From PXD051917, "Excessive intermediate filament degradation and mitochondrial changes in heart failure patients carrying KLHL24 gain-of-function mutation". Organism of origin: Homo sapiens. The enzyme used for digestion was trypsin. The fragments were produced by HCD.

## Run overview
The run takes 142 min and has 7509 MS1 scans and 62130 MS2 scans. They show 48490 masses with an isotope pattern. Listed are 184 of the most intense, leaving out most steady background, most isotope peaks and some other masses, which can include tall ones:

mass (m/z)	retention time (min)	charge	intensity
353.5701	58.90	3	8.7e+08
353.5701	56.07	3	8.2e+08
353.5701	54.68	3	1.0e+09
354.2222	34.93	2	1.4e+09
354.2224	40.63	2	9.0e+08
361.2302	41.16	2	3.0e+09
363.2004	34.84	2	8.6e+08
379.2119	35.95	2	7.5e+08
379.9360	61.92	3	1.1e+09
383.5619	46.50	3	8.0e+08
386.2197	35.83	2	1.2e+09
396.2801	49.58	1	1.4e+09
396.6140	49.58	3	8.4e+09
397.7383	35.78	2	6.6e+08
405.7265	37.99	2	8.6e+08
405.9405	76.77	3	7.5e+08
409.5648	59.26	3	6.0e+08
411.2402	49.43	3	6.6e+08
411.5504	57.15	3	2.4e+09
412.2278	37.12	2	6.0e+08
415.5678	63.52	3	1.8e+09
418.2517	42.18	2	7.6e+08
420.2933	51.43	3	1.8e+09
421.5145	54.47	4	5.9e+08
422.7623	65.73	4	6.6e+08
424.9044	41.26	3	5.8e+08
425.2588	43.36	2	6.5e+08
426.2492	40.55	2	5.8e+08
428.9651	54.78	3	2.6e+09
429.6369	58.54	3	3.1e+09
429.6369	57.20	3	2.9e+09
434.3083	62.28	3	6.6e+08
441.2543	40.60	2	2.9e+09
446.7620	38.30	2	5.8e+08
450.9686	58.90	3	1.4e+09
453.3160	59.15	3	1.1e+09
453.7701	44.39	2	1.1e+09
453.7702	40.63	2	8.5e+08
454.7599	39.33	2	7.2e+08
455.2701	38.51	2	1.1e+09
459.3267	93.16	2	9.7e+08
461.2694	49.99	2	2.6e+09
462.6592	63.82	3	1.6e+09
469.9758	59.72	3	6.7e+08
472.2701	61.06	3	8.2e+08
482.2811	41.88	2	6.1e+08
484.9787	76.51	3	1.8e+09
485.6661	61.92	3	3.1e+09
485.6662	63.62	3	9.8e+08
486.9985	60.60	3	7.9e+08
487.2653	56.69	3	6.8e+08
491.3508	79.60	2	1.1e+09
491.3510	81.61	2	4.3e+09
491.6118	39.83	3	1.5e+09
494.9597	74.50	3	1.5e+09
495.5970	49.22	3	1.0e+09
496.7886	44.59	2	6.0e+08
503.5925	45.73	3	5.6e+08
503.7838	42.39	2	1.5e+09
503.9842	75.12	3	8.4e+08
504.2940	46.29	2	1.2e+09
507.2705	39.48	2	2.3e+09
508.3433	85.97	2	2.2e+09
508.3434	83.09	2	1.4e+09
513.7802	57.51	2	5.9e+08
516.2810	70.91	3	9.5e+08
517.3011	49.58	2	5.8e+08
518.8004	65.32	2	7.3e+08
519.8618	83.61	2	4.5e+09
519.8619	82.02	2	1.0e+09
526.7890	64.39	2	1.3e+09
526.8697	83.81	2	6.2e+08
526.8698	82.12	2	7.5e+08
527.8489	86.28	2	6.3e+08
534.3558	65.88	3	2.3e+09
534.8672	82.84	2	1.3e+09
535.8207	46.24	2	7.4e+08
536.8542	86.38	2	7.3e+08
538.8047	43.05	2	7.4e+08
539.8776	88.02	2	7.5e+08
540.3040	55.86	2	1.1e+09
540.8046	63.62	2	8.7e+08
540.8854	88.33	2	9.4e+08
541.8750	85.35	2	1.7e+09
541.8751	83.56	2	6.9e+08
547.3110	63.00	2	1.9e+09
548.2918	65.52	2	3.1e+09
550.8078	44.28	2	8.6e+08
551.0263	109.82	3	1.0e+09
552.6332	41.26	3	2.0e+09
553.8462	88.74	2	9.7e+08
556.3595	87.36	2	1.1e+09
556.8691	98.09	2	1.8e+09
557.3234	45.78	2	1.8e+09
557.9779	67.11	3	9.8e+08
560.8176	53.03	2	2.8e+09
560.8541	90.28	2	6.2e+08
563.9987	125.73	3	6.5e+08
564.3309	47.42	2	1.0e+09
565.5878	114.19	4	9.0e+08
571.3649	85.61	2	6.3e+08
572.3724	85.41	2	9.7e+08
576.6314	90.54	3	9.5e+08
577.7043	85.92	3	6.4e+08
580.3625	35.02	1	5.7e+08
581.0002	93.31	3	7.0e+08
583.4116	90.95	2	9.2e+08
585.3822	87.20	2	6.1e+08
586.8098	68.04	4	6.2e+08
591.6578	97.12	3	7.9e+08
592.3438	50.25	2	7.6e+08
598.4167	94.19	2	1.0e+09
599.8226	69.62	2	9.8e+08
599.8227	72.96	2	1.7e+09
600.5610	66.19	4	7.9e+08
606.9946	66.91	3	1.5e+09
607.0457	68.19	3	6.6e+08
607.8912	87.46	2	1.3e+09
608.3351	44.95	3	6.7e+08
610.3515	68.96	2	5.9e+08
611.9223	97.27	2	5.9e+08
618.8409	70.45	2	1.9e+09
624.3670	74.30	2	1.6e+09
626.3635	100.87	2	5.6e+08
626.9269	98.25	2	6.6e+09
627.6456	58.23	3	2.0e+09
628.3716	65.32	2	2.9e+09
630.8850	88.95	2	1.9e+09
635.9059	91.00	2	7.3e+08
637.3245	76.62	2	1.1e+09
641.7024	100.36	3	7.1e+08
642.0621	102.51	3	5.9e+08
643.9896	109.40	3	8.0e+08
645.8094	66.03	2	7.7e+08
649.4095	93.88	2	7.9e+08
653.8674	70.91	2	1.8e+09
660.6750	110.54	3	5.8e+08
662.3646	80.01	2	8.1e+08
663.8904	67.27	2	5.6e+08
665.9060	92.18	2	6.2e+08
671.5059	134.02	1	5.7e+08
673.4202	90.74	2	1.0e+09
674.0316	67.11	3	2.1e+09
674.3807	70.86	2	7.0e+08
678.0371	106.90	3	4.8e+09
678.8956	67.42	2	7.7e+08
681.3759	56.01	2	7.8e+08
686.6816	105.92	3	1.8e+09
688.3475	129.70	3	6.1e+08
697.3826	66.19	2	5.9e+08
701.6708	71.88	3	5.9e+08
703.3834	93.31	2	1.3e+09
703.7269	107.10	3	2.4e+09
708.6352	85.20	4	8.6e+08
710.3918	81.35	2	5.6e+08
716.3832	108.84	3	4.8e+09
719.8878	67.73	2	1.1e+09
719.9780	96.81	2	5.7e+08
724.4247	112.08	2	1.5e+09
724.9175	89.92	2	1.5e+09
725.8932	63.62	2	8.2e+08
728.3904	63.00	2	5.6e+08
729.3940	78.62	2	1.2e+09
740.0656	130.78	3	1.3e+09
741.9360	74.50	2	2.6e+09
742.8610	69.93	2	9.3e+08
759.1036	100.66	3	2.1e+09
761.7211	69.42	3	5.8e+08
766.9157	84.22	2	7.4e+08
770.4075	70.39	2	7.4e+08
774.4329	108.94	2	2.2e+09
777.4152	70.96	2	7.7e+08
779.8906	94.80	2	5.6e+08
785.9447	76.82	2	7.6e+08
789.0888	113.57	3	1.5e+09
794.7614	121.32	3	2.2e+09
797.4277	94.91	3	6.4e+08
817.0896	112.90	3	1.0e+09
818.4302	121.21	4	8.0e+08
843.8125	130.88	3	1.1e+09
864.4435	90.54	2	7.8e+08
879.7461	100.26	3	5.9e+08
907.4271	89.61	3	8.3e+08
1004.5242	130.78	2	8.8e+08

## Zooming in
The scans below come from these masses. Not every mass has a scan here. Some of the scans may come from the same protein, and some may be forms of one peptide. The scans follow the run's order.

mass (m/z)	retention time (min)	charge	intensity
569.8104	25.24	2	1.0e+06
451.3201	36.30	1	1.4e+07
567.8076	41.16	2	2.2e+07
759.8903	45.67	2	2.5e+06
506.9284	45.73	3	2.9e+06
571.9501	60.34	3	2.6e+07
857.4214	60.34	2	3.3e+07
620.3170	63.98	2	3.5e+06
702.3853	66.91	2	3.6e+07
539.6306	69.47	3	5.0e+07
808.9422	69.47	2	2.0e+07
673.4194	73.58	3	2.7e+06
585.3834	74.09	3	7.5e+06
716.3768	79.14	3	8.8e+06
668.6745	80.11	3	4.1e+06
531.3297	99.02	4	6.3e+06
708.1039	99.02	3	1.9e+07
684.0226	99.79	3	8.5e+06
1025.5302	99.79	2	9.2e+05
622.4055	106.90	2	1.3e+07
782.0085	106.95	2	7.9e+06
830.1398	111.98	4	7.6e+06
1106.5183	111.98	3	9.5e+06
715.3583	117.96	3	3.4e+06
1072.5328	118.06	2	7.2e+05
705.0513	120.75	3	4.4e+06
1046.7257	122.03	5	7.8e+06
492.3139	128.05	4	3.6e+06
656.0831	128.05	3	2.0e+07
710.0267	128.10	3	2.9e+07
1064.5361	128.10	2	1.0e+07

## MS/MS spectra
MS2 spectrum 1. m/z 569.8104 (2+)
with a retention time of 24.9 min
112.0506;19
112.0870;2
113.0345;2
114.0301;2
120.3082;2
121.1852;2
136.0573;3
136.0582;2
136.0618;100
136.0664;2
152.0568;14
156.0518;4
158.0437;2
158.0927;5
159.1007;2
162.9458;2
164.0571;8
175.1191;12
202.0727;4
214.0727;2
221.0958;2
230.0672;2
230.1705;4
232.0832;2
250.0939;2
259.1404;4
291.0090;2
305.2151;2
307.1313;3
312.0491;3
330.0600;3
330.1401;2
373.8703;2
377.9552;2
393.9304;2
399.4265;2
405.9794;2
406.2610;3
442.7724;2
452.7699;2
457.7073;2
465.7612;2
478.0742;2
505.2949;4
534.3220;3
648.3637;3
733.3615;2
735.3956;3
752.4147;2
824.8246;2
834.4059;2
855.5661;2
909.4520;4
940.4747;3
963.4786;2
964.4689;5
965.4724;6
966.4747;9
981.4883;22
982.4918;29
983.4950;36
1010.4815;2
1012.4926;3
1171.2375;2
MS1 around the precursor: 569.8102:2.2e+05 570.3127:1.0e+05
ID: [+304.2071]-TQNSQTR
Reliability: high
Source protein: G protein-regulated inducer of neurite outgrowth 3 (GPRIN3, Q6ZVF9)
Marked peaks: 175.1191 (y1+); 733.3615 (y6+); 406.2610 (b1+); 534.3220 (b2+); 648.3637 (b3+); 735.3956 (b4+); 158.0927 (y1-NH3+); 259.1404 (y2-NH3+); 112.0870 (R-NH3 immonium); 305.2151 (whole tag)

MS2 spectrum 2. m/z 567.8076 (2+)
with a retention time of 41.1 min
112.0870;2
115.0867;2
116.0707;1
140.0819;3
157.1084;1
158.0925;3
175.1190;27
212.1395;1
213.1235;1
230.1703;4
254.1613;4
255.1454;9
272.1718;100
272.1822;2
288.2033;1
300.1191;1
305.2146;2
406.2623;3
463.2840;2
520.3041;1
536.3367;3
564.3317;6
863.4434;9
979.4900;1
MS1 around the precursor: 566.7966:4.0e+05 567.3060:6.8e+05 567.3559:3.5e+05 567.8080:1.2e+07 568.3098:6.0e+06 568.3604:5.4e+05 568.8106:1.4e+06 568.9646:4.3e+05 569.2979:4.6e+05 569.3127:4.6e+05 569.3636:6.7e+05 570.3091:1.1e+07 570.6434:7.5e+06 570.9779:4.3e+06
ID: [+304.2071]-TGTPSDPR
Reliability: very high
Source protein: Catenin delta-1 (CTNND1, O60716)
Marked peaks: 175.1190 (y1+); 272.1718 (y2+); 406.2623 (b1+); 463.2840 (b2+); 564.3317 (b3+); 863.4434 (b6+); 157.1084 (y1-H2O+); 158.0925 (y1-NH3+); 254.1613 (y2-H2O+); 255.1454 (y2-NH3+); 536.3367 (a3+); 300.1191 (int. PSD); 112.0870 (R-NH3 immonium); 305.2146 (whole tag)

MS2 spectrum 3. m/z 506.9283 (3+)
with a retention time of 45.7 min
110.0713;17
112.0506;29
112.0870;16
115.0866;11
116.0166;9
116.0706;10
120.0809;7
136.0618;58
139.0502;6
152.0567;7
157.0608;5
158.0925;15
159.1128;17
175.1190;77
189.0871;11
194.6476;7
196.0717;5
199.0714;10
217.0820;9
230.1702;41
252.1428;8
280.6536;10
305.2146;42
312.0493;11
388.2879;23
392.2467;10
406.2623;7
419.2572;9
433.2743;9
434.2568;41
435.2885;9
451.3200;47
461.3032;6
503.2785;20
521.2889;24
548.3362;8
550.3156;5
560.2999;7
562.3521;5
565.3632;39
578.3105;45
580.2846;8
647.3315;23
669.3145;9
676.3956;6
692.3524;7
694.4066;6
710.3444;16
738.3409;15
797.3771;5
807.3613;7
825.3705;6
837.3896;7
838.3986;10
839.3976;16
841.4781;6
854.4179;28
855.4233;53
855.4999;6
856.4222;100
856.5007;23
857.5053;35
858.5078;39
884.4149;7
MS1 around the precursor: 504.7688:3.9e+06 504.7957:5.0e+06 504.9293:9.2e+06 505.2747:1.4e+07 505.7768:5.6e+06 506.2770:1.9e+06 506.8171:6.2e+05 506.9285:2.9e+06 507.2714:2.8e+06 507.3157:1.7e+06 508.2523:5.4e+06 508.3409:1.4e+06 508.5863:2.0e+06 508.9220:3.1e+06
ID: [+304.2071]-ESGC[+57.0215]SENK[+304.2071]
Reliability: very high
Source protein: G protein-regulated inducer of neurite outgrowth 3 (GPRIN3, Q6ZVF9)
Marked peaks: 451.3200 (y1+); 565.3632 (y2+); 694.4066 (y3+); 434.2568 (b1+); 521.2889 (b2+); 578.3105 (b3+); 738.3409 (b4+); 825.3705 (b5+); 548.3362 (y2-NH3+); 676.3956 (y3-H2O+); 503.2785 (b2-H2O+); 560.2999 (b3-H2O+); 807.3613 (b5-H2O+); 406.2623 (a1+); 550.3156 (a3+); 710.3444 (a4+); 797.3771 (a5+); 305.2146 (whole tag)

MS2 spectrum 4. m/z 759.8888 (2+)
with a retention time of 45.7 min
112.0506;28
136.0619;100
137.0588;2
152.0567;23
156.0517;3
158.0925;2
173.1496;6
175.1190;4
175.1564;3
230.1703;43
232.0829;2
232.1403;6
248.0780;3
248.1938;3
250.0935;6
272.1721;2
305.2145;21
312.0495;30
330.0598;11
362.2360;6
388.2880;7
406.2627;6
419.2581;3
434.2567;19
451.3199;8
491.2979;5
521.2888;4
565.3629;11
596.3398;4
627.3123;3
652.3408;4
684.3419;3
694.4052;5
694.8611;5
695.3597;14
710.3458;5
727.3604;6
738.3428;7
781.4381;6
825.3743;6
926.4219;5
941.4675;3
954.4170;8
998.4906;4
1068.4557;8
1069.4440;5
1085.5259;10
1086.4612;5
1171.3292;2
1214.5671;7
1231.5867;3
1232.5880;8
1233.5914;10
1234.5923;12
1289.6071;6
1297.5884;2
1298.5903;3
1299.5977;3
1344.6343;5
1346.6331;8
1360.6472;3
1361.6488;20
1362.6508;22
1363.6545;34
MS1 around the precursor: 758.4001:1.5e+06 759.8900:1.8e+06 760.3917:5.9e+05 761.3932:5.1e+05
The same neutral mass as scan 3, at another charge and at about the same time. Recurring here: that scan's b1+, b2+, b4+, b5+, y1+, y2+ and y3+.
ID: [+304.2071]-ESGC[+57.0215]SENK[+304.2071]
Reliability: very high
Source protein: G protein-regulated inducer of neurite outgrowth 3 (GPRIN3, Q6ZVF9)
Marked peaks: 451.3199 (y1+); 565.3629 (y2+); 694.4052 (y3+); 781.4381 (y4+); 941.4675 (y5+); 998.4906 (y6+); 1085.5259 (y7+); 434.2567 (b1+); 521.2888 (b2+); 738.3428 (b4+); 825.3743 (b5+); 954.4170 (b6+); 1068.4557 (b7+); 406.2627 (a1+); 710.3458 (a4+); 926.4219 (a6+); 305.2145 (whole tag)

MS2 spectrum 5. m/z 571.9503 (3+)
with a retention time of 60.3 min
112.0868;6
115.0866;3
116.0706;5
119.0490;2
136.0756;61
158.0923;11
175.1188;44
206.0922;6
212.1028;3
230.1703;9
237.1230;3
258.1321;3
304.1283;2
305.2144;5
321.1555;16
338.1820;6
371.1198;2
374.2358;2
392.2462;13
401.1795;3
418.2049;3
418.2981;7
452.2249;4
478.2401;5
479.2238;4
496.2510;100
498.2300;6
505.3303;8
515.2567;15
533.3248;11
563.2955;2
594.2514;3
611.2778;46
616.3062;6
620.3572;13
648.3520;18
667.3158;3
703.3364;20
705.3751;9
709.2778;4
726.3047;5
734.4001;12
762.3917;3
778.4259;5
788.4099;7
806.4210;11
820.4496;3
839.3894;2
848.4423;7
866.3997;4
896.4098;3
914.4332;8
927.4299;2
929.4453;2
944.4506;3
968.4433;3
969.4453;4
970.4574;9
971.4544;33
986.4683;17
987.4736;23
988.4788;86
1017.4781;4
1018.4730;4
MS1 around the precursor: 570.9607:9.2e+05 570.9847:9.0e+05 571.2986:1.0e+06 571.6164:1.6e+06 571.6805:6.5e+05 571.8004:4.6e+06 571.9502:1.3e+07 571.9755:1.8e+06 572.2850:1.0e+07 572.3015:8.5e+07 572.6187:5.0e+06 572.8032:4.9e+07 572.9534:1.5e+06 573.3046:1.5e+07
ID: [+304.2071]-SLDNNYSTPNER
Reliability: very high
Source protein: Catenin delta-1 (CTNND1, O60716)
Marked peaks: 175.1188 (y1+); 418.2049 (y3+); 515.2567 (y4+); 258.1321 (y4++); 616.3062 (y5+); 703.3364 (y6+); 866.3997 (y7+); 392.2462 (b1+); 505.3303 (b2+); 620.3572 (b3+); 734.4001 (b4+); 848.4423 (b5+); 158.0923 (y1-NH3+); 401.1795 (y3-NH3+); 498.2300 (y4-NH3+); 820.4496 (a5+); 112.0868 (R-NH3 immonium); 136.0756 (Y immonium); 305.2144 (whole tag)
Probable second peptide in the scan: [+304.2071]-LDDGTYR [z=2] - 338.1820 (y2+); 496.2510 (y4+); 533.3248 (b2+); 611.2778 (y5+); 648.3520 (b3+); 705.3751 (b4+); 726.3047 (y6+); 806.4210 (b5+)

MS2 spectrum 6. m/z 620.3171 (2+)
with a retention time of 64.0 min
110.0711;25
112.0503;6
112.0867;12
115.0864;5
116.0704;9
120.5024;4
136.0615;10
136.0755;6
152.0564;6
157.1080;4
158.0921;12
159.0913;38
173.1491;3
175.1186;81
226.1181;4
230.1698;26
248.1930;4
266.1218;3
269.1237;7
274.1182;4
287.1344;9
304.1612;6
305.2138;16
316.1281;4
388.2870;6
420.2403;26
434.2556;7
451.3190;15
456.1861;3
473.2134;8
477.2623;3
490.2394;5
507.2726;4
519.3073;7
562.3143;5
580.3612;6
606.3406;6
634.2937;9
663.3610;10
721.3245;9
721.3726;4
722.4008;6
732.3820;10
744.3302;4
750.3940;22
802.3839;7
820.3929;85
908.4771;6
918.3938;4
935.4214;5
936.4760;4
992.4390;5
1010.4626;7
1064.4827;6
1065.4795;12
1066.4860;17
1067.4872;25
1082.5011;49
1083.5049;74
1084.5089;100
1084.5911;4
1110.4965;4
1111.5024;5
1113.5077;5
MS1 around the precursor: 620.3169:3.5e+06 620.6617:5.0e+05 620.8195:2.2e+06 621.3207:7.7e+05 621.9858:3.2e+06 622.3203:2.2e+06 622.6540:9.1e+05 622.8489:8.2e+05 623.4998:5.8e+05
ID: [+304.2071]-DVSGSWER
Reliability: very high
Source protein: Reticulophagy regulator 3 (RETREG3, Q86VR2)
Marked peaks: 175.1186 (y1+); 304.1612 (y2+); 490.2394 (y3+); 634.2937 (y5+); 721.3245 (y6+); 820.3929 (y7+); 420.2403 (b1+); 519.3073 (b2+); 606.3406 (b3+); 663.3610 (b4+); 750.3940 (b5+); 936.4760 (b6+); 157.1080 (y1-H2O+); 158.0921 (y1-NH3+); 287.1344 (y2-NH3+); 473.2134 (y3-NH3+); 802.3839 (y7-H2O+); 732.3820 (b5-H2O+); 722.4008 (a5+); 908.4771 (a6+); 112.0867 (R-NH3 immonium); 159.0913 (W immonium); 305.2138 (whole tag)

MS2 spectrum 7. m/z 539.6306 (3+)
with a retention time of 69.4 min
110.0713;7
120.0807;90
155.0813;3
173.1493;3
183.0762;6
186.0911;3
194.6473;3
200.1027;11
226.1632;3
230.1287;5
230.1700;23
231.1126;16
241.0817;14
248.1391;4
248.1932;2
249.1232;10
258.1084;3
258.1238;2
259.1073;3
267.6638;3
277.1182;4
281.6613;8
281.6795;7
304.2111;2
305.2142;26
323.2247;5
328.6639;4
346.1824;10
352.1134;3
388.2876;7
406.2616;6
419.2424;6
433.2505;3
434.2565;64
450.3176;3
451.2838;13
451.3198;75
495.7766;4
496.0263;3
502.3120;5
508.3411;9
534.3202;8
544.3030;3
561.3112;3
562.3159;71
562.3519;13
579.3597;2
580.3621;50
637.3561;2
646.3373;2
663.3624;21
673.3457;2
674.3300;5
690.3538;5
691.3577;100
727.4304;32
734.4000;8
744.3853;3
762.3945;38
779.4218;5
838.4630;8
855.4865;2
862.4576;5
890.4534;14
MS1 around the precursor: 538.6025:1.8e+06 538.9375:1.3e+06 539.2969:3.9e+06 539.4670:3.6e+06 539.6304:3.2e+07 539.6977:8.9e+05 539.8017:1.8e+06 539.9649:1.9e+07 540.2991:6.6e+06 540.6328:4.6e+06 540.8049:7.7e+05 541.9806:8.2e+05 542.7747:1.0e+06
ID: [+304.2071]-EQEAQFEK[+304.2071]
Reliability: very high
Source protein: Catenin delta-1 (CTNND1, O60716)
Marked peaks: 451.3198 (y1+); 226.1632 (y1++); 580.3621 (y2+); 727.4304 (y3+); 855.4865 (y4+); 434.2565 (b1+); 562.3159 (b2+); 691.3577 (b3+); 762.3945 (b4+); 890.4534 (b5+); 562.3519 (y2-H2O+); 281.6795 (y2-H2O++); 838.4630 (y4-NH3+); 419.2424 (y4-H2O++); 544.3030 (b2-H2O+); 673.3457 (b3-H2O+); 674.3300 (b3-NH3+); 744.3853 (b4-H2O+); 406.2616 (a1+); 534.3202 (a2+); 663.3624 (a3+); 734.4000 (a4+); 862.4576 (a5+); 200.1027 (int. AQ); 249.1232 (int. FE-CO); 258.1084 (int. QE); 259.1073 (int. FE-H2O); 277.1182 (int. FE); 120.0807 (F immonium); 305.2142 (whole tag)

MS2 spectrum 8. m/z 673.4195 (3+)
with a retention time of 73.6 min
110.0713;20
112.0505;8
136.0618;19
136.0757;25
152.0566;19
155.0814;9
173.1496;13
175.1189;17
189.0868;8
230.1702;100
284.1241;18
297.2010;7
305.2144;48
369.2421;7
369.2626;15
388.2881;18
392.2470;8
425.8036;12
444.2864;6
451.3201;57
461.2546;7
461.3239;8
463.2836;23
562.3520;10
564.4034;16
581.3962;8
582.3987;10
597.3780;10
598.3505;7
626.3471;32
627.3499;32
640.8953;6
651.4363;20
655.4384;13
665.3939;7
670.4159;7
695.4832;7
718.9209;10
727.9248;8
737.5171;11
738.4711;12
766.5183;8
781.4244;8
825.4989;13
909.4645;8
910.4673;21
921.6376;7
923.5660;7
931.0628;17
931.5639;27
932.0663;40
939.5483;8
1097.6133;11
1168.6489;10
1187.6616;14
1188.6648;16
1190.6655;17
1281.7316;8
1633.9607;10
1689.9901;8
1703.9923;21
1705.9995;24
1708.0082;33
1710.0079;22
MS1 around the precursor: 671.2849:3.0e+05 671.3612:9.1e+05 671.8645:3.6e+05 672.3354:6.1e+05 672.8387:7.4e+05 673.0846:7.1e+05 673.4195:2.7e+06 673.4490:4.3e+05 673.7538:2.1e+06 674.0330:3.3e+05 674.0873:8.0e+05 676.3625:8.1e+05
ID: [+304.2071]-K[+304.2071]LAGTNSSSLK[+304.2071]
Reliability: very high
Source protein: G protein-regulated inducer of neurite outgrowth 3 (GPRIN3, Q6ZVF9)
Marked peaks: 451.3201 (y1+); 564.4034 (y2+); 651.4363 (y3+); 738.4711 (y4+); 825.4989 (y5+); 939.5483 (y6+); 1097.6133 (y8+); 1168.6489 (y9+); 1281.7316 (y10+); 737.5171 (b1+); 369.2626 (b1++); 425.8036 (b2++); 921.6376 (b3+); 461.3239 (b3++); 597.3780 (b6++); 640.8953 (b7++); 727.9248 (b9++); 718.9209 (b9-H2O++); 305.2144 (whole tag)

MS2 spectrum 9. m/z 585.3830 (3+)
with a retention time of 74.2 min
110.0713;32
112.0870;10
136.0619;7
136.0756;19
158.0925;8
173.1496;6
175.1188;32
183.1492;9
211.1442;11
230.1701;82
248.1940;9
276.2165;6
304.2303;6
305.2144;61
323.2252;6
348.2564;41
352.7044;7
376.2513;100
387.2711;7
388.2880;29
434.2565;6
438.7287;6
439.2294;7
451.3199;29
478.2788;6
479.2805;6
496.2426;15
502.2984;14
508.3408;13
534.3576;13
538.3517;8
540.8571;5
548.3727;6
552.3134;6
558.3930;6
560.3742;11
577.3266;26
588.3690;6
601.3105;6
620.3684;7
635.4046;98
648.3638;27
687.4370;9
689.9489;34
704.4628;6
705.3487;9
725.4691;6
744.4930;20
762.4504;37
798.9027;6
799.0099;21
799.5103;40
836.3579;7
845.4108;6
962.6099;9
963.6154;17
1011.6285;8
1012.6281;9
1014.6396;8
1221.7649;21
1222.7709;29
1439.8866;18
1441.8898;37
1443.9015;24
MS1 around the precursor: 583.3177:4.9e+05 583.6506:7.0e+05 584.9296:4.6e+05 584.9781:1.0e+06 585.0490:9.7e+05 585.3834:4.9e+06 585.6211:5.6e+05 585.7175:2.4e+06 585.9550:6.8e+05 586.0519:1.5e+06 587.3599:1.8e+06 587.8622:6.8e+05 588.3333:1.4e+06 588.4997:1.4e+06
ID: [+304.2071]-APLTK[+304.2071]PSK[+304.2071]
Reliability: very high
Source protein: Cell cycle exit and neuronal differentiation protein 1 (CEND1, Q8N111)
Marked peaks: 451.3199 (y1+); 538.3517 (y2+); 635.4046 (y3+); 534.3576 (y4++); 689.9489 (y7++); 376.2513 (b1+); 687.4370 (b4+); 560.3742 (b5++); 348.2564 (a1+); 558.3930 (a3+); 744.4930 (int. PLTK[+304.2071]); 305.2144 (whole tag)

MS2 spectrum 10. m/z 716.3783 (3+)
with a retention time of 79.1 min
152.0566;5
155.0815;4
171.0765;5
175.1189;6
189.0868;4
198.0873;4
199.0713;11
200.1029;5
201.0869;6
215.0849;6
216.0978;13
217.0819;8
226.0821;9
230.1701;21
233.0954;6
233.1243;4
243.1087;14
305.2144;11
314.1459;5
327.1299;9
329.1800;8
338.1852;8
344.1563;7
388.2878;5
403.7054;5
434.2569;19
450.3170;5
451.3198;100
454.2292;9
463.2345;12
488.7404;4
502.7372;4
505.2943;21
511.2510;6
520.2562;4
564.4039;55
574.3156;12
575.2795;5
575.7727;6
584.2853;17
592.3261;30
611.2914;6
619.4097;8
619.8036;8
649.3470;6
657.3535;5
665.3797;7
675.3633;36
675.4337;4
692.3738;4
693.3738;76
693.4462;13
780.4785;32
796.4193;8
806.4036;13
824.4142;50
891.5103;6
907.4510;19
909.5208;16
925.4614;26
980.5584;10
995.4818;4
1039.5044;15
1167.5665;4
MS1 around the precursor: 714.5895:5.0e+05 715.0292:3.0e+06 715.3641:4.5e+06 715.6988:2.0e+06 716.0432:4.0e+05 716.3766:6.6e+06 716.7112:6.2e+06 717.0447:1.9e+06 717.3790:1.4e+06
ID: [+304.2071]-EASTMTNQAESEIK[+304.2071]
Reliability: very high
Source protein: G protein-regulated inducer of neurite outgrowth 3 (GPRIN3, Q6ZVF9)
Marked peaks: 451.3198 (y1+); 564.4039 (y2+); 693.4462 (y3+); 780.4785 (y4+); 909.5208 (y5+); 980.5584 (y6+); 434.2569 (b1+); 505.2943 (b2+); 592.3261 (b3+); 693.3738 (b4+); 824.4142 (b5+); 925.4614 (b6+); 1039.5044 (b7+); 1167.5665 (b8+); 675.4337 (y3-H2O+); 891.5103 (y5-H2O+); 574.3156 (b3-H2O+); 675.3633 (b4-H2O+); 806.4036 (b5-H2O+); 907.4510 (b6-H2O+); 665.3797 (a4+); 796.4193 (a5+); 171.0765 (int. ST-H2O); 189.0868 (int. ST); 198.0873 (int. TN-H2O); 199.0713 (int. ES-H2O); 200.1029 (int. QA); 201.0869 (int. AE); 215.0849 (int. TM-H2O); 216.0978 (int. TN); 217.0819 (int. ES); 233.0954 (int. TM); 243.1087 (int. NQ); 314.1459 (int. NQA); 344.1563 (int. TNQ); 305.2144 (whole tag)

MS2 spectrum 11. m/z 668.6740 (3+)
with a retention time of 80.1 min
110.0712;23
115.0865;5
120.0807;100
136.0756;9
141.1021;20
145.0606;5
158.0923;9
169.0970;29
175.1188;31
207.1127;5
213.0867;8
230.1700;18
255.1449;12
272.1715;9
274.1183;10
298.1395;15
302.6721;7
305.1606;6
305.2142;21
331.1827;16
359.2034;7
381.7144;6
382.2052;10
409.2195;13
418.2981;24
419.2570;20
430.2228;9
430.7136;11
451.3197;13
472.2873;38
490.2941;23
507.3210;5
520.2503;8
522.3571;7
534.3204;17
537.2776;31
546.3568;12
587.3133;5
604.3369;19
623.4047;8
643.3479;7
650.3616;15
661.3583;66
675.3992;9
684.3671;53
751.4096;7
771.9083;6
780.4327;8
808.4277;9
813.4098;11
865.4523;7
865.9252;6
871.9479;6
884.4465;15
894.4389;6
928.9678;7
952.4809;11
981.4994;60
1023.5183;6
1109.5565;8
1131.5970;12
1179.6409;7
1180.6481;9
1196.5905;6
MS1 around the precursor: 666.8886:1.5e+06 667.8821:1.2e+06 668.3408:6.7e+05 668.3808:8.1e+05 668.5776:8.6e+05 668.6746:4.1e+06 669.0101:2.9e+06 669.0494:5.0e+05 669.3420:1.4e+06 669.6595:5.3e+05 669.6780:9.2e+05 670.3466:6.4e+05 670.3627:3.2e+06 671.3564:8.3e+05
ID: [+304.2071]-NANGFSGAPAEPDLSPR
Reliability: very high
Source protein: G protein-regulated inducer of neurite outgrowth 3 (GPRIN3, Q6ZVF9)
Marked peaks: 175.1188 (y1+); 272.1715 (y2+); 359.2034 (y3+); 472.2873 (y4+); 587.3133 (y5+); 684.3671 (y6+); 813.4098 (y7+); 884.4465 (y8+); 981.4994 (y9+); 1109.5565 (y11+); 1196.5905 (y12+); 419.2570 (b1+); 490.2941 (b2+); 604.3369 (b3+); 661.3583 (b4+); 808.4277 (b5+); 952.4809 (b7+); 1023.5183 (b8+); 158.0923 (y1-NH3+); 255.1449 (y2-NH3+); 643.3479 (b4-H2O+); 780.4327 (a5+); 141.1021 (int. AP-CO); 145.0606 (int. SG); 169.0970 (int. AP); 213.0867 (int. PD); 298.1395 (int. PAE); 120.0807 (F immonium); 305.2142 (whole tag)

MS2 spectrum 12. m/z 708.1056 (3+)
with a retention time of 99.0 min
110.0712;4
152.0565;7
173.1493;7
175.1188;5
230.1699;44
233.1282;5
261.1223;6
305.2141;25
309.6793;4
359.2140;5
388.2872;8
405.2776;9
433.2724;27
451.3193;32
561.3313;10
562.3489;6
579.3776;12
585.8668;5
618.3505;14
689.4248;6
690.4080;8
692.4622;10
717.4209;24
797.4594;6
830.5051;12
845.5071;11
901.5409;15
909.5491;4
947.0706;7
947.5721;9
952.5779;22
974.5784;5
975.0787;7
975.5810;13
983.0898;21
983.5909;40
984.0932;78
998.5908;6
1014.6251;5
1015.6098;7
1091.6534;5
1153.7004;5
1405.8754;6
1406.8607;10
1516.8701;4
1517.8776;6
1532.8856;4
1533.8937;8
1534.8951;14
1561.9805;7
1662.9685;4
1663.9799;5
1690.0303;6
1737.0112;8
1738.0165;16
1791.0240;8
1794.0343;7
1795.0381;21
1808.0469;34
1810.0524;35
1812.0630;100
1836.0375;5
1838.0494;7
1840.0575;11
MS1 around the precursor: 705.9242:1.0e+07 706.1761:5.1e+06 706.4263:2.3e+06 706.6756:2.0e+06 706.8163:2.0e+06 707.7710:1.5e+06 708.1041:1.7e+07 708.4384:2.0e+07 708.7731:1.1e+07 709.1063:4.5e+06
ID: [+304.2071]-QQGVLALRPYLQK[+304.2071]
Reliability: very high
Source protein: Methionine--tRNA ligase, cytoplasmic (MARS1, P56192)
Marked peaks: 451.3193 (y1+); 579.3776 (y2+); 692.4622 (y3+); 952.5779 (y5+); 1405.8754 (y9+); 1561.9805 (y11+); 1690.0303 (y12+); 433.2724 (b1+); 561.3313 (b2+); 618.3505 (b3+); 717.4209 (b4+); 830.5051 (b5+); 901.5409 (b6+); 1014.6251 (b7+); 585.8668 (b8++); 562.3489 (y2-NH3+); 1091.6534 (y6-NH3+); 1153.7004 (b8-NH3+); 405.2776 (a1+); 689.4248 (a4+); 305.2141 (whole tag)

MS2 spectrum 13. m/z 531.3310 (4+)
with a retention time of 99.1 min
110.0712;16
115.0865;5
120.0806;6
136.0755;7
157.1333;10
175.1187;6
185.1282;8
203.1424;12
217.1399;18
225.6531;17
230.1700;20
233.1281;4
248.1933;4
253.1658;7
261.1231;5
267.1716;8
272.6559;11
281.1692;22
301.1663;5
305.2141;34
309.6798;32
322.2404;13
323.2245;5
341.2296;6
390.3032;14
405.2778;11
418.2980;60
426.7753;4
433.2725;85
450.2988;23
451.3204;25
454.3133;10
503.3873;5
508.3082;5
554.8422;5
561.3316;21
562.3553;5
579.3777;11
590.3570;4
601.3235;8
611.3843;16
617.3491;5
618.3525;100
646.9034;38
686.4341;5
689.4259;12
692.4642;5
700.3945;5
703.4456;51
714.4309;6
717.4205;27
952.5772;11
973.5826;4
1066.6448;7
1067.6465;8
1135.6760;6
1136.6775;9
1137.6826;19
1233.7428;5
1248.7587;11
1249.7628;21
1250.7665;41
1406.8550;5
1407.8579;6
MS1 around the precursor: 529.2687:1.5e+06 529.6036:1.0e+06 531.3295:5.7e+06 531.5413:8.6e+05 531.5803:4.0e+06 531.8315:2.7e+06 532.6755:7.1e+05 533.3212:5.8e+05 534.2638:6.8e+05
Same neutral mass as scan 12, in a different charge state and at about the same time. Shared peaks include that scan's b1+, b2+, b3+, b4+, y1+, y2+, y3+ and y5+.
ID: [+304.2071]-QQGVLALRPYLQK[+304.2071]
Reliability: very high
Source protein: Methionine--tRNA ligase, cytoplasmic (MARS1, P56192)
Marked peaks: 451.3204 (y1+); 579.3777 (y2+); 692.4642 (y3+); 952.5772 (y5+); 554.8422 (y6++); 611.3843 (y7++); 646.9034 (y8++); 703.4456 (y9++); 433.2725 (b1+); 561.3316 (b2+); 618.3525 (b3+); 717.4205 (b4+); 562.3553 (y2-NH3+); 601.3235 (b3-NH3+); 700.3945 (b4-NH3+); 1249.7628 (b9-H2O+); 405.2778 (a1+); 590.3570 (a3+); 689.4259 (a4+); 157.1333 (int. LA-CO); 185.1282 (int. LA); 233.1281 (int. PY-CO); 261.1231 (int. PY); 341.2296 (int. ALR); 454.3133 (int. LALR); 136.0755 (Y immonium); 305.2141 (whole tag)

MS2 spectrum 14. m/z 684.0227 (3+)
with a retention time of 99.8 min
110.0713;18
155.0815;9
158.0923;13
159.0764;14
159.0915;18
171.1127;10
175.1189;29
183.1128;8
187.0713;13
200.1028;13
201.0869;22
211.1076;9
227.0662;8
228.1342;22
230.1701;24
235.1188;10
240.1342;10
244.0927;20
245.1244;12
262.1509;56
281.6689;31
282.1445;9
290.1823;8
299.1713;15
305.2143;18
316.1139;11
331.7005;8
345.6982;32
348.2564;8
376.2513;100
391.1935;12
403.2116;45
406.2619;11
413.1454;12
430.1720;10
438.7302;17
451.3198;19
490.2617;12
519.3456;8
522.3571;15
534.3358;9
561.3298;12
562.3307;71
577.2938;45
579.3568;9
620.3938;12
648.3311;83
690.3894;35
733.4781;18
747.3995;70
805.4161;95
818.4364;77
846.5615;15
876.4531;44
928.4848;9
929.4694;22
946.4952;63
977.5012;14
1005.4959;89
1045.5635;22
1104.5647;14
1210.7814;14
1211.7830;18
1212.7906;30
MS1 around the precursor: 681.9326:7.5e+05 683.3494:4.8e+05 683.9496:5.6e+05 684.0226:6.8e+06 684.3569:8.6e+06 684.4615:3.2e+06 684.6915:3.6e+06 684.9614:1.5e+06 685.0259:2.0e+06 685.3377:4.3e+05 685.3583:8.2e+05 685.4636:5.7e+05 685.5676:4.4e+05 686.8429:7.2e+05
ID: [+304.2071]-AWQDAEVQAVASVESR
Reliability: very high
Source protein: G protein-regulated inducer of neurite outgrowth 3 (GPRIN3, Q6ZVF9)
Marked peaks: 175.1189 (y1+); 262.1509 (y2+); 391.1935 (y3+); 490.2617 (y4+); 577.2938 (y5+); 648.3311 (y6+); 747.3995 (y7+); 818.4364 (y8+); 946.4952 (y9+); 1045.5635 (y10+); 376.2513 (b1+); 562.3307 (b2+); 690.3894 (b3+); 805.4161 (b4+); 876.4531 (b5+); 1005.4959 (b6+); 1104.5647 (b7+); 158.0923 (y1-NH3+); 245.1244 (y2-NH3+); 928.4848 (y9-H2O+); 929.4694 (y9-NH3+); 348.2564 (a1+); 534.3358 (a2+); 977.5012 (a6+); 159.0764 (int. AS); 171.1127 (int. AV); 187.0713 (int. DA); 200.1028 (int. QA); 201.0869 (int. AE); 228.1342 (int. VQ); 244.0927 (int. QD); 299.1713 (int. VQA); 316.1139 (int. DAE); 430.1720 (int. WQD); 159.0915 (W immonium); 305.2143 (whole tag)

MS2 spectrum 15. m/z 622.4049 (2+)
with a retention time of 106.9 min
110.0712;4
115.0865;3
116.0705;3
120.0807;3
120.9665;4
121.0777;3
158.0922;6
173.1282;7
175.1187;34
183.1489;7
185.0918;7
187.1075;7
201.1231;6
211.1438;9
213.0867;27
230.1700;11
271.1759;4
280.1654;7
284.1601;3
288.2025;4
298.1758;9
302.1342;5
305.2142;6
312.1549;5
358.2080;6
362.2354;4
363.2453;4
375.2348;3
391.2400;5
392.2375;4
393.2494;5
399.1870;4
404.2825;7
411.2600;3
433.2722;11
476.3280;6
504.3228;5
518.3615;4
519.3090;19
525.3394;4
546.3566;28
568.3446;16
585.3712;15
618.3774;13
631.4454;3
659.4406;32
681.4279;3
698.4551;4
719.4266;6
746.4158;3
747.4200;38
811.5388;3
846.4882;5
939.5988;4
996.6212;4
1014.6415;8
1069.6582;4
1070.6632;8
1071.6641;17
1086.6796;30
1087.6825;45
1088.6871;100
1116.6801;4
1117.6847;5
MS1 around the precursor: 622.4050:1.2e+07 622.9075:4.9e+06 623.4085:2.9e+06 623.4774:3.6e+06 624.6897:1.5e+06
ID: [+304.2071]-GALLPLSIR
Reliability: very high
Source protein: Exocyst complex component 2 (EXOC2, Q96KP1)
Marked peaks: 175.1187 (y1+); 288.2025 (y2+); 375.2348 (y3+); 585.3712 (y5+); 698.4551 (y6+); 811.5388 (y7+); 362.2354 (b1+); 433.2722 (b2+); 546.3566 (b3+); 659.4406 (b4+); 158.0922 (y1-NH3+); 271.1759 (y2-NH3+); 358.2080 (y3-NH3+); 568.3446 (y5-NH3+); 681.4279 (y6-NH3+); 518.3615 (a3+); 631.4454 (a4+); 280.1654 (int. PLS-H2O); 298.1758 (int. PLS); 411.2600 (int. LPLS); 305.2142 (whole tag)

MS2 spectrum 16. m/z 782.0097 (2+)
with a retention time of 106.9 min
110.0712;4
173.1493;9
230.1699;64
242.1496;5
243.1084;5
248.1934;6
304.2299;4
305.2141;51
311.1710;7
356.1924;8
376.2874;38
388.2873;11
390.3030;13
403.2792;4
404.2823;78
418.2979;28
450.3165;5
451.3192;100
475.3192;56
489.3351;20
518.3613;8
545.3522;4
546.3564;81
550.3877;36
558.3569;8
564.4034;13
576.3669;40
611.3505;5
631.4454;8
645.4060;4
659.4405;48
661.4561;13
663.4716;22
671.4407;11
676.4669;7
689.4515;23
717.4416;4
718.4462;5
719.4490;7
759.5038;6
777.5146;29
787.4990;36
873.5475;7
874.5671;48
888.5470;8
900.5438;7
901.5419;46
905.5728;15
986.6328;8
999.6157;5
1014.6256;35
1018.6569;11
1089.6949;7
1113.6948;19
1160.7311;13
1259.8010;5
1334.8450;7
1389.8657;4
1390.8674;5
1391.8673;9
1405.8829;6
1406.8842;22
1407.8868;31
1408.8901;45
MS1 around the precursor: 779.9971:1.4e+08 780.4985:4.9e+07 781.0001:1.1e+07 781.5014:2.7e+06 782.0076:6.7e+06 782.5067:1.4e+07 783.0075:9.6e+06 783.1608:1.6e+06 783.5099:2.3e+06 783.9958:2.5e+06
ID: [+304.2071]-LASLPGGVLK[+304.2071]
Reliability: very high
Source protein: G protein-regulated inducer of neurite outgrowth 3 (GPRIN3, Q6ZVF9)
Marked peaks: 451.3192 (y1+); 564.4034 (y2+); 663.4716 (y3+); 777.5146 (y5+); 874.5671 (y6+); 418.2979 (b1+); 489.3351 (b2+); 576.3669 (b3+); 689.4515 (b4+); 900.5438 (b7+); 999.6157 (b8+); 558.3569 (b3-H2O+); 671.4407 (b4-H2O+); 390.3030 (a1+); 661.4561 (a4+); 311.1710 (int. PGGV); 305.2141 (whole tag)

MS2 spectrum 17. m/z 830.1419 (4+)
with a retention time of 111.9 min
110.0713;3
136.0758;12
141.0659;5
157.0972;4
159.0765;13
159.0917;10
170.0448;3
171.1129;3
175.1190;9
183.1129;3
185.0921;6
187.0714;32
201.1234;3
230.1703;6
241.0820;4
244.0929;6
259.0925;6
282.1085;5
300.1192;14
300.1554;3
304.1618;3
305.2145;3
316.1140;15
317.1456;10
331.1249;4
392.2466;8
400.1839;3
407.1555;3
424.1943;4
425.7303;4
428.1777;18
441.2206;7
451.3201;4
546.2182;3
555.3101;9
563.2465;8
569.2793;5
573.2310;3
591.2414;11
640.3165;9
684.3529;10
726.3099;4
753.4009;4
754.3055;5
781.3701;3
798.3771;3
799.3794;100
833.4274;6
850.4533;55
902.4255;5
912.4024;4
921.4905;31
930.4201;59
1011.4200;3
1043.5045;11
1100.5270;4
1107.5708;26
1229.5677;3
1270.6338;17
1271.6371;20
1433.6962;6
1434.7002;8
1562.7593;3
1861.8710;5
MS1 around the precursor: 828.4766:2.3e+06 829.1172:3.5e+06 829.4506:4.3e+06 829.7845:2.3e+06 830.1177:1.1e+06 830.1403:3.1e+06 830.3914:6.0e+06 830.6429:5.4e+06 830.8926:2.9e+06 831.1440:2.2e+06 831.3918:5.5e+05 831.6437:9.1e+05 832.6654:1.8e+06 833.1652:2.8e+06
ID: [+304.2071]-SYEDMIGEEVPSDQYYWAPLAQHER
Reliability: very high
Source protein: Catenin delta-1 (CTNND1, O60716)
Marked peaks: 175.1190 (y1+); 304.1618 (y2+); 441.2206 (y3+); 569.2793 (y4+); 640.3165 (y5+); 753.4009 (y6+); 850.4533 (y7+); 425.7303 (y7++); 921.4905 (y8+); 1107.5708 (y9+); 1270.6338 (y10+); 1433.6962 (y11+); 392.2466 (b1+); 555.3101 (b2+); 684.3529 (b3+); 799.3794 (b4+); 930.4201 (b5+); 1043.5045 (b6+); 1100.5270 (b7+); 1229.5677 (b8+); 424.1943 (y3-NH3+); 833.4274 (y7-NH3+); 912.4024 (b5-H2O+); 902.4255 (a5+); 157.0972 (int. PS-CO); 159.0765 (int. GE-CO); 171.1129 (int. IG); 185.0921 (int. PS); 187.0714 (int. GE); 241.0820 (int. EE-H2O); 244.0929 (int. DQ); 259.0925 (int. EE); 282.1085 (int. PSD-H2O); 300.1192 (int. PSD); 300.1554 (int. IGE); 316.1140 (int. GEE); 331.1249 (int. SDQ); 407.1555 (int. DQY); 428.1777 (int. PSDQ); 591.2414 (int. PSDQY); 754.3055 (int. PSDQYY); 110.0713 (H immonium); 136.0758 (Y immonium); 159.0917 (W immonium); 305.2145 (whole tag); 1271.6371 (y10+ isotope); 1434.7002 (y11+ isotope)

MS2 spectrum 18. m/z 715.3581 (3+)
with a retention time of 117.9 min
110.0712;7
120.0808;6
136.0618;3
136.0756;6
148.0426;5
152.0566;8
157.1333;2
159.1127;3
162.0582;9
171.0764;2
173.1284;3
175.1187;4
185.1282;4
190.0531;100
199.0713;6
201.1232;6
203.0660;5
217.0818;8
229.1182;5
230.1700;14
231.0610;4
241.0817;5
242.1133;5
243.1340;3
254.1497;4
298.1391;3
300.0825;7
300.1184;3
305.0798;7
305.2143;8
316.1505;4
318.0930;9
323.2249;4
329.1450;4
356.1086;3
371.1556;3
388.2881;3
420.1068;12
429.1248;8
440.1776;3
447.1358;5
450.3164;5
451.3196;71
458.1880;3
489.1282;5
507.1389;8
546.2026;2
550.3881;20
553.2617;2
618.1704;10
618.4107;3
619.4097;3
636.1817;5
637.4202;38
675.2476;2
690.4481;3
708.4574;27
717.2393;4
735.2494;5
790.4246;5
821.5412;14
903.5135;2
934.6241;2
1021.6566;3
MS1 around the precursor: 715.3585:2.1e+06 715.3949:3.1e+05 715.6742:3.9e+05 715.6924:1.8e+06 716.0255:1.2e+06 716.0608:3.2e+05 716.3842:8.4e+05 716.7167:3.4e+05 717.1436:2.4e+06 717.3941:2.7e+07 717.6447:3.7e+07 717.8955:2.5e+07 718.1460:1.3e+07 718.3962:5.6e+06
ID: [+42.0106]-M[+15.9949]DDSEVESTASILASVK[+304.2071]
Reliability: very high
Source protein: Catenin delta-1 (CTNND1, O60716)
Marked peaks: 451.3196 (y1+); 550.3881 (y2+); 637.4202 (y3+); 708.4574 (y4+); 821.5412 (y5+); 934.6241 (y6+); 1021.6566 (y7+); 190.0531 (b1+); 305.0798 (b2+); 420.1068 (b3+); 507.1389 (b4+); 636.1817 (b5+); 735.2494 (b6+); 619.4097 (y3-H2O+); 690.4481 (y4-H2O+); 241.0817 (b2-CH4SO+); 356.1086 (b3-CH4SO+); 489.1282 (b4-H2O+); 618.1704 (b5-H2O+); 717.2393 (b6-H2O+); 162.0582 (a1+); 157.1333 (int. LA-CO); 173.1284 (int. SI-CO); 185.1282 (int. LA); 199.0713 (int. SE-H2O); 201.1232 (int. SI); 203.0660 (int. DS); 217.0818 (int. SE); 229.1182 (int. EV); 231.0610 (int. DD); 298.1391 (int. SEV-H2O); 300.0825 (int. DDS-H2O); 316.1505 (int. SEV); 318.0930 (int. DDS); 447.1358 (int. DDSE); 305.2143 (whole tag)

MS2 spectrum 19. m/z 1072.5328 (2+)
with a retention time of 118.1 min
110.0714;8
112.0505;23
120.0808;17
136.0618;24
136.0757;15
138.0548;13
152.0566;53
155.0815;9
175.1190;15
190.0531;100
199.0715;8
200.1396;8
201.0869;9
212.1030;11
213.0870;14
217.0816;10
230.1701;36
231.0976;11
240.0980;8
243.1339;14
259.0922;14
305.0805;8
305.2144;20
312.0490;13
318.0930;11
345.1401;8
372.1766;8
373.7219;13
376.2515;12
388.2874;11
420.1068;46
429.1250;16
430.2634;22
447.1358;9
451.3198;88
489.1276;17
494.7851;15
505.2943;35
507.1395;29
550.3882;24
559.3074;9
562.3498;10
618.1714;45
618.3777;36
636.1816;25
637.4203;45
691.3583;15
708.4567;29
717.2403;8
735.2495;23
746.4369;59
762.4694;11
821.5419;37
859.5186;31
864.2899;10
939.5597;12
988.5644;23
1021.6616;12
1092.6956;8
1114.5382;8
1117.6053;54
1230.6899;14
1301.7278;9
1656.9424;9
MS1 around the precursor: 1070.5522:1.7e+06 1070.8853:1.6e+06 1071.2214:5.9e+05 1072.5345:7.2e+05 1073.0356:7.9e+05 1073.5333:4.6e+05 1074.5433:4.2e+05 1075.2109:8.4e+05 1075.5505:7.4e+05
The same neutral mass as scan 18, at another charge and at about the same time. The peaks in common include that scan's b5+, b6+, y1+, y2+, y3+, y4+, y5+ and y7+.
ID: [+42.0106]-M[+15.9949]DDSEVESTASILASVK[+304.2071]
Reliability: very high
Source protein: Catenin delta-1 (CTNND1, O60716)
Marked peaks: 451.3198 (y1+); 550.3882 (y2+); 637.4203 (y3+); 708.4567 (y4+); 821.5419 (y5+); 1021.6616 (y7+); 1092.6956 (y8+); 190.0531 (b1+); 305.0805 (b2+); 420.1068 (b3+); 507.1395 (b4+); 636.1816 (b5+); 735.2495 (b6+); 864.2899 (b7+); 746.4369 (y12-NH3++); 489.1276 (b4-H2O+); 618.1714 (b5-H2O+); 717.2403 (b6-H2O+); 199.0715 (int. SE-H2O); 217.0816 (int. SE); 318.0930 (int. DDS); 447.1358 (int. DDSE); 305.2144 (whole tag)

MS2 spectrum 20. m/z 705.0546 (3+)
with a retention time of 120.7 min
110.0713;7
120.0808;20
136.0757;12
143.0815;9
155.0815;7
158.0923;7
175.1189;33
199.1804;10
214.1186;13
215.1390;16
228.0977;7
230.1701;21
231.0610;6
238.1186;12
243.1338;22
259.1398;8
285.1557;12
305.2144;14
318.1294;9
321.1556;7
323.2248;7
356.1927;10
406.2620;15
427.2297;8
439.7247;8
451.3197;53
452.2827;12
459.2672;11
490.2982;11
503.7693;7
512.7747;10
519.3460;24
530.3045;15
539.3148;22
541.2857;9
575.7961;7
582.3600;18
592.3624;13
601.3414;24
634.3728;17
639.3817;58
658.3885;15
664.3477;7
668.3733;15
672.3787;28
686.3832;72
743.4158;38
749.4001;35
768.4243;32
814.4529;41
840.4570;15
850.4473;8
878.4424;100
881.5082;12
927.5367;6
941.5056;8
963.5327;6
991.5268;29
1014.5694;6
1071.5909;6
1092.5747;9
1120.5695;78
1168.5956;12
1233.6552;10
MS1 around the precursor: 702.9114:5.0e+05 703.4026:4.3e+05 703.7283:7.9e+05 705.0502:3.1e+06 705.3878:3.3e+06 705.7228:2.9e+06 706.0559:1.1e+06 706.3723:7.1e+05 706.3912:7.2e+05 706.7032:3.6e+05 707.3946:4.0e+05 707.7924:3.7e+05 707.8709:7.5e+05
ID: [+304.2071]-FSFPGTTGSLAAAAAAAAAR
Reliability: high
Source protein: Transcription factor GATA-4 (GATA4, P43694)
Marked peaks: 175.1189 (y1+); 459.2672 (y5+); 530.3045 (y6+); 601.3414 (y7+); 672.3787 (y8+); 743.4158 (y9+); 814.4529 (y10+); 927.5367 (y11+); 1014.5694 (y12+); 1071.5909 (y13+); 452.2827 (b1+); 539.3148 (b2+); 686.3832 (b3+); 840.4570 (b5+); 941.5056 (b6+); 158.0923 (y1-NH3+); 668.3733 (b3-H2O+); 1168.5956 (b9-H2O+); 658.3885 (a3+); 214.1186 (int. AAA); 285.1557 (int. AAAA); 120.0808 (F immonium); 305.2144 (whole tag)

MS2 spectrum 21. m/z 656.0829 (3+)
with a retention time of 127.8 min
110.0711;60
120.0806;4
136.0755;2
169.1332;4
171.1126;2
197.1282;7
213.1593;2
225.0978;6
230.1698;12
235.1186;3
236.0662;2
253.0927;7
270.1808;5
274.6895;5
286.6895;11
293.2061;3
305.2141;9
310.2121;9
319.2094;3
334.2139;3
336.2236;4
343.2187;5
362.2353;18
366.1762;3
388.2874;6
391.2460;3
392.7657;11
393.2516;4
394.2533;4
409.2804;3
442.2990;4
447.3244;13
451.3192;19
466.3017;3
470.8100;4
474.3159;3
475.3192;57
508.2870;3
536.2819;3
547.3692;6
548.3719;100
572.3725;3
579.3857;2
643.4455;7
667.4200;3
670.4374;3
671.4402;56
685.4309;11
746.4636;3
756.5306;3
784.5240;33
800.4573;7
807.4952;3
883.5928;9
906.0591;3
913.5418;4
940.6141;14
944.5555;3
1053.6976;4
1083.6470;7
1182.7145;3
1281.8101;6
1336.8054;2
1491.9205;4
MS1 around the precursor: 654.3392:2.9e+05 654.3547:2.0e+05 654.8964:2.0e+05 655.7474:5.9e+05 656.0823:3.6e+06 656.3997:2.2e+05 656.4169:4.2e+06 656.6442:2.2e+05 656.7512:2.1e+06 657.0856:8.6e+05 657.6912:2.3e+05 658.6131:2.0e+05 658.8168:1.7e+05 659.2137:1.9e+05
ID: [+304.2071]-GIPVLVGLLDHPK[+304.2071]
Reliability: very high
Source protein: Catenin delta-1 (CTNND1, O60716)
Marked peaks: 451.3192 (y1+); 548.3719 (y2+); 274.6895 (y2++); 685.4309 (y3+); 343.2187 (y3++); 800.4573 (y4+); 913.5418 (y5+); 1083.6470 (y7+); 1182.7145 (y8+); 1491.9205 (y11+); 746.4636 (y11++); 362.2353 (b1+); 475.3192 (b2+); 572.3725 (b3+); 671.4402 (b4+); 784.5240 (b5+); 883.5928 (b6+); 940.6141 (b7+); 1053.6976 (b8+); 1281.8101 (b10+); 667.4200 (y3-H2O+); 447.3244 (a2+); 643.4455 (a4+); 756.5306 (a5+); 169.1332 (int. PV-CO); 171.1126 (int. GL); 197.1282 (int. PV); 213.1593 (int. VL); 225.0978 (int. DH-CO); 235.1186 (int. HP); 253.0927 (int. DH); 270.1808 (int. LVG); 310.2121 (int. IPV); 366.1762 (int. LDH); 409.2804 (int. PVLV); 466.3017 (int. PVLVG); 579.3857 (int. PVLVGL); 110.0711 (H immonium); 305.2141 (whole tag)

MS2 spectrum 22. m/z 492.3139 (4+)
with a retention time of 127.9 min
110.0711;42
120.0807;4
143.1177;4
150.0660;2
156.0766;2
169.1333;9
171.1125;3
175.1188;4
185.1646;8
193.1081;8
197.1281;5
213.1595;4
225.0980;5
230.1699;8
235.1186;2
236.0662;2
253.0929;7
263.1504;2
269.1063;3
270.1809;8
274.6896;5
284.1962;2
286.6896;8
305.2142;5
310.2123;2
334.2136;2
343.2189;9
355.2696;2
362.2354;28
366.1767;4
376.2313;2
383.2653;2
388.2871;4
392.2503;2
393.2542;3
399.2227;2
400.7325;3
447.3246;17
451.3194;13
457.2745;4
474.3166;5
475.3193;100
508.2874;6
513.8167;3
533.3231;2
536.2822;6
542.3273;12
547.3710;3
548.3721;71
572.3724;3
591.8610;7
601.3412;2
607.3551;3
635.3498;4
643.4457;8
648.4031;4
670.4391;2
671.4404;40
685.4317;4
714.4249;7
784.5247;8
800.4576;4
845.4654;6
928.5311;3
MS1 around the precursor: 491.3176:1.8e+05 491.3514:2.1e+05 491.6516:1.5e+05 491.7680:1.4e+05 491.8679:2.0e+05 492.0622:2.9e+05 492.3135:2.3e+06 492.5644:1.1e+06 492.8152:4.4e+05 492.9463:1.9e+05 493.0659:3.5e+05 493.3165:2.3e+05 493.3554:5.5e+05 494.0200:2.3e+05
Same neutral mass as scan 21, at another charge and at about the same time. Shared peaks include scan 21's b4+, b5+, y1+, y2+, y2++, y3+, y3++ and y4+.
ID: [+304.2071]-GIPVLVGLLDHPK[+304.2071]
Reliability: very high
Source protein: Catenin delta-1 (CTNND1, O60716)
Marked peaks: 451.3194 (y1+); 548.3721 (y2+); 274.6896 (y2++); 685.4317 (y3+); 343.2189 (y3++); 800.4576 (y4+); 400.7325 (y4++); 457.2745 (y5++); 513.8167 (y6++); 542.3273 (y7++); 591.8610 (y8++); 648.4031 (y9++); 362.2354 (b1+); 475.3193 (b2+); 572.3724 (b3+); 671.4404 (b4+); 784.5247 (b5+); 533.3231 (y7-H2O++); 447.3246 (a2+); 643.4457 (a4+); 143.1177 (int. GL-CO); 169.1333 (int. PV-CO); 171.1125 (int. GL); 185.1646 (int. VL-CO); 197.1281 (int. PV); 213.1595 (int. VL); 225.0980 (int. DH-CO); 235.1186 (int. HP); 253.0929 (int. DH); 270.1809 (int. LVG); 284.1962 (int. GLL); 310.2123 (int. IPV); 366.1767 (int. LDH); 383.2653 (int. LVGL); 399.2227 (int. GLLD); 110.0711 (H immonium); 305.2142 (whole tag)

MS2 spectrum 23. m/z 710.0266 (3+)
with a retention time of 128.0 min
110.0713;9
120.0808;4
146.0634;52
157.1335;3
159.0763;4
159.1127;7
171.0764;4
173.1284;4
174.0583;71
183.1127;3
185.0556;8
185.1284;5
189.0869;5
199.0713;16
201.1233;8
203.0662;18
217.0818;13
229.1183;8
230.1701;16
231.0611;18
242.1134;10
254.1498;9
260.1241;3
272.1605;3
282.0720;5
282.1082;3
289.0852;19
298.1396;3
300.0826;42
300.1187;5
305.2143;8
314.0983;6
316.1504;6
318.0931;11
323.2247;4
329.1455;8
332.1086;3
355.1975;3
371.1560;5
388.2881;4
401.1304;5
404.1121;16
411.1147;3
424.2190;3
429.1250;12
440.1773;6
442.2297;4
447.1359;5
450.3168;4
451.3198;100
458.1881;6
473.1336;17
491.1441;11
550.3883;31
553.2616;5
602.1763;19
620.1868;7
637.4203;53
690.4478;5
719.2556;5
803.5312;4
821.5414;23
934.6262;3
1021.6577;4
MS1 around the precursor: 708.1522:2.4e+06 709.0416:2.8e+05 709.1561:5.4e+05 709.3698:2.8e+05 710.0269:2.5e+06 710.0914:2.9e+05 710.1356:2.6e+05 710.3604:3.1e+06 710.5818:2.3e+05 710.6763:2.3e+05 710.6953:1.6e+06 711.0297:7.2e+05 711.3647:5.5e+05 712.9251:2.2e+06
Relative to scan 19, this peptide measures about 15.99 Da lighter. Recurring here: that scan's y1+, y2+, y3+, y5+ and y7+. Shifted by that mass: that scan's b1+ to 174.0583, b2+ to 289.0852, b3+ to 404.1121, b4+ to 491.1441, b5+ to 620.1868.
ID: [+42.0106]-MDDSEVESTASILASVK[+304.2071]
Reliability: very high
Source protein: Catenin delta-1 (CTNND1, O60716)
Marked peaks: 451.3198 (y1+); 550.3883 (y2+); 637.4203 (y3+); 821.5414 (y5+); 934.6262 (y6+); 1021.6577 (y7+); 174.0583 (b1+); 289.0852 (b2+); 404.1121 (b3+); 491.1441 (b4+); 620.1868 (b5+); 719.2556 (b6+); 690.4478 (y4-H2O+); 803.5312 (y5-H2O+); 473.1336 (b4-H2O+); 602.1763 (b5-H2O+); 146.0634 (a1+); 157.1335 (int. LA-CO); 159.0763 (int. AS); 171.0764 (int. ST-H2O); 173.1284 (int. SI-CO); 183.1127 (int. SI-H2O); 185.0556 (int. DS-H2O); 185.1284 (int. LA); 189.0869 (int. ST); 199.0713 (int. SE-H2O); 201.1233 (int. SI); 203.0662 (int. DS); 217.0818 (int. SE); 229.1183 (int. EV); 231.0611 (int. DD); 242.1134 (int. STA-H2O); 254.1498 (int. ASI-H2O); 260.1241 (int. STA); 272.1605 (int. ASI); 298.1396 (int. SEV-H2O); 300.0826 (int. DDS-H2O); 314.0983 (int. DSE-H2O); 316.1504 (int. SEV); 318.0931 (int. DDS); 332.1086 (int. DSE); 447.1359 (int. DDSE); 305.2143 (whole tag)

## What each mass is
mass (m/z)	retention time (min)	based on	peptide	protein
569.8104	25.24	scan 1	[+304.2071]-TQNSQTR	GPRIN3
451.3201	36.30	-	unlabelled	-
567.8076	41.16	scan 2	[+304.2071]-TGTPSDPR	CTNND1
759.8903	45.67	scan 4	[+304.2071]-ESGC[+57.0215]SENK[+304.2071]	GPRIN3
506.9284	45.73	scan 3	[+304.2071]-ESGC[+57.0215]SENK[+304.2071]	GPRIN3
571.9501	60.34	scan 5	[+304.2071]-SLDNNYSTPNER	CTNND1
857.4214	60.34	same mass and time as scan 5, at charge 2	[+304.2071]-SLDNNYSTPNER	CTNND1
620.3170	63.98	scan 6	[+304.2071]-DVSGSWER	RETREG3
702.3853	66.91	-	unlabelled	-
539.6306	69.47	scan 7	[+304.2071]-EQEAQFEK[+304.2071]	CTNND1
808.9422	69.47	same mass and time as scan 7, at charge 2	[+304.2071]-EQEAQFEK[+304.2071]	CTNND1
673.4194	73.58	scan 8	[+304.2071]-K[+304.2071]LAGTNSSSLK[+304.2071]	GPRIN3
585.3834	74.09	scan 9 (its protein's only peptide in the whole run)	[+304.2071]-APLTK[+304.2071]PSK[+304.2071]	CEND1 (rests on one peptide)
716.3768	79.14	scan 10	[+304.2071]-EASTMTNQAESEIK[+304.2071]	GPRIN3
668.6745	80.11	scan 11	[+304.2071]-NANGFSGAPAEPDLSPR	GPRIN3
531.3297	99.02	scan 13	[+304.2071]-QQGVLALRPYLQK[+304.2071]	MARS1
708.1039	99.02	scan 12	[+304.2071]-QQGVLALRPYLQK[+304.2071]	MARS1
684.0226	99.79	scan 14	[+304.2071]-AWQDAEVQAVASVESR	GPRIN3
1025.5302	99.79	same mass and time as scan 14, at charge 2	[+304.2071]-AWQDAEVQAVASVESR	GPRIN3
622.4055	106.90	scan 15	[+304.2071]-GALLPLSIR	EXOC2
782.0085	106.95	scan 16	[+304.2071]-LASLPGGVLK[+304.2071]	GPRIN3
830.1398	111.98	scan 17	[+304.2071]-SYEDMIGEEVPSDQYYWAPLAQHER	CTNND1
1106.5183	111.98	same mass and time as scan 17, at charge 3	[+304.2071]-SYEDMIGEEVPSDQYYWAPLAQHER	CTNND1
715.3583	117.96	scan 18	[+42.0106]-M[+15.9949]DDSEVESTASILASVK[+304.2071]	CTNND1
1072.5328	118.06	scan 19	[+42.0106]-M[+15.9949]DDSEVESTASILASVK[+304.2071]	CTNND1
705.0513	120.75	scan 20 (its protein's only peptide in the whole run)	[+304.2071]-FSFPGTTGSLAAAAAAAAAR	GATA4 (rests on one peptide)
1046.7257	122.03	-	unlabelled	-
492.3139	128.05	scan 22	[+304.2071]-GIPVLVGLLDHPK[+304.2071]	CTNND1
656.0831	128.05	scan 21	[+304.2071]-GIPVLVGLLDHPK[+304.2071]	CTNND1
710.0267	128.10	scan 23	[+42.0106]-MDDSEVESTASILASVK[+304.2071]	CTNND1
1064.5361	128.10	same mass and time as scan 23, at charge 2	[+42.0106]-MDDSEVESTASILASVK[+304.2071]	CTNND1

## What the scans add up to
- Scans 1, 3, 4, 8, 10, 11, 14 and 16: 7 peptides of G protein-regulated inducer of neurite outgrowth 3 (GPRIN3, Q6ZVF9). These scans cover residues 43-59, 241-248, 297-310, 316-331, 410-419, 454-464 and 726-732 of its 776 residues.
- Scans 2, 5, 7, 17, 18, 19, 21, 22 and 23: 6 peptides of Catenin delta-1 (CTNND1, O60716). These scans cover residues 1-25, 308-315, 320-344, 409-421 and 899-910 of its 968 residues.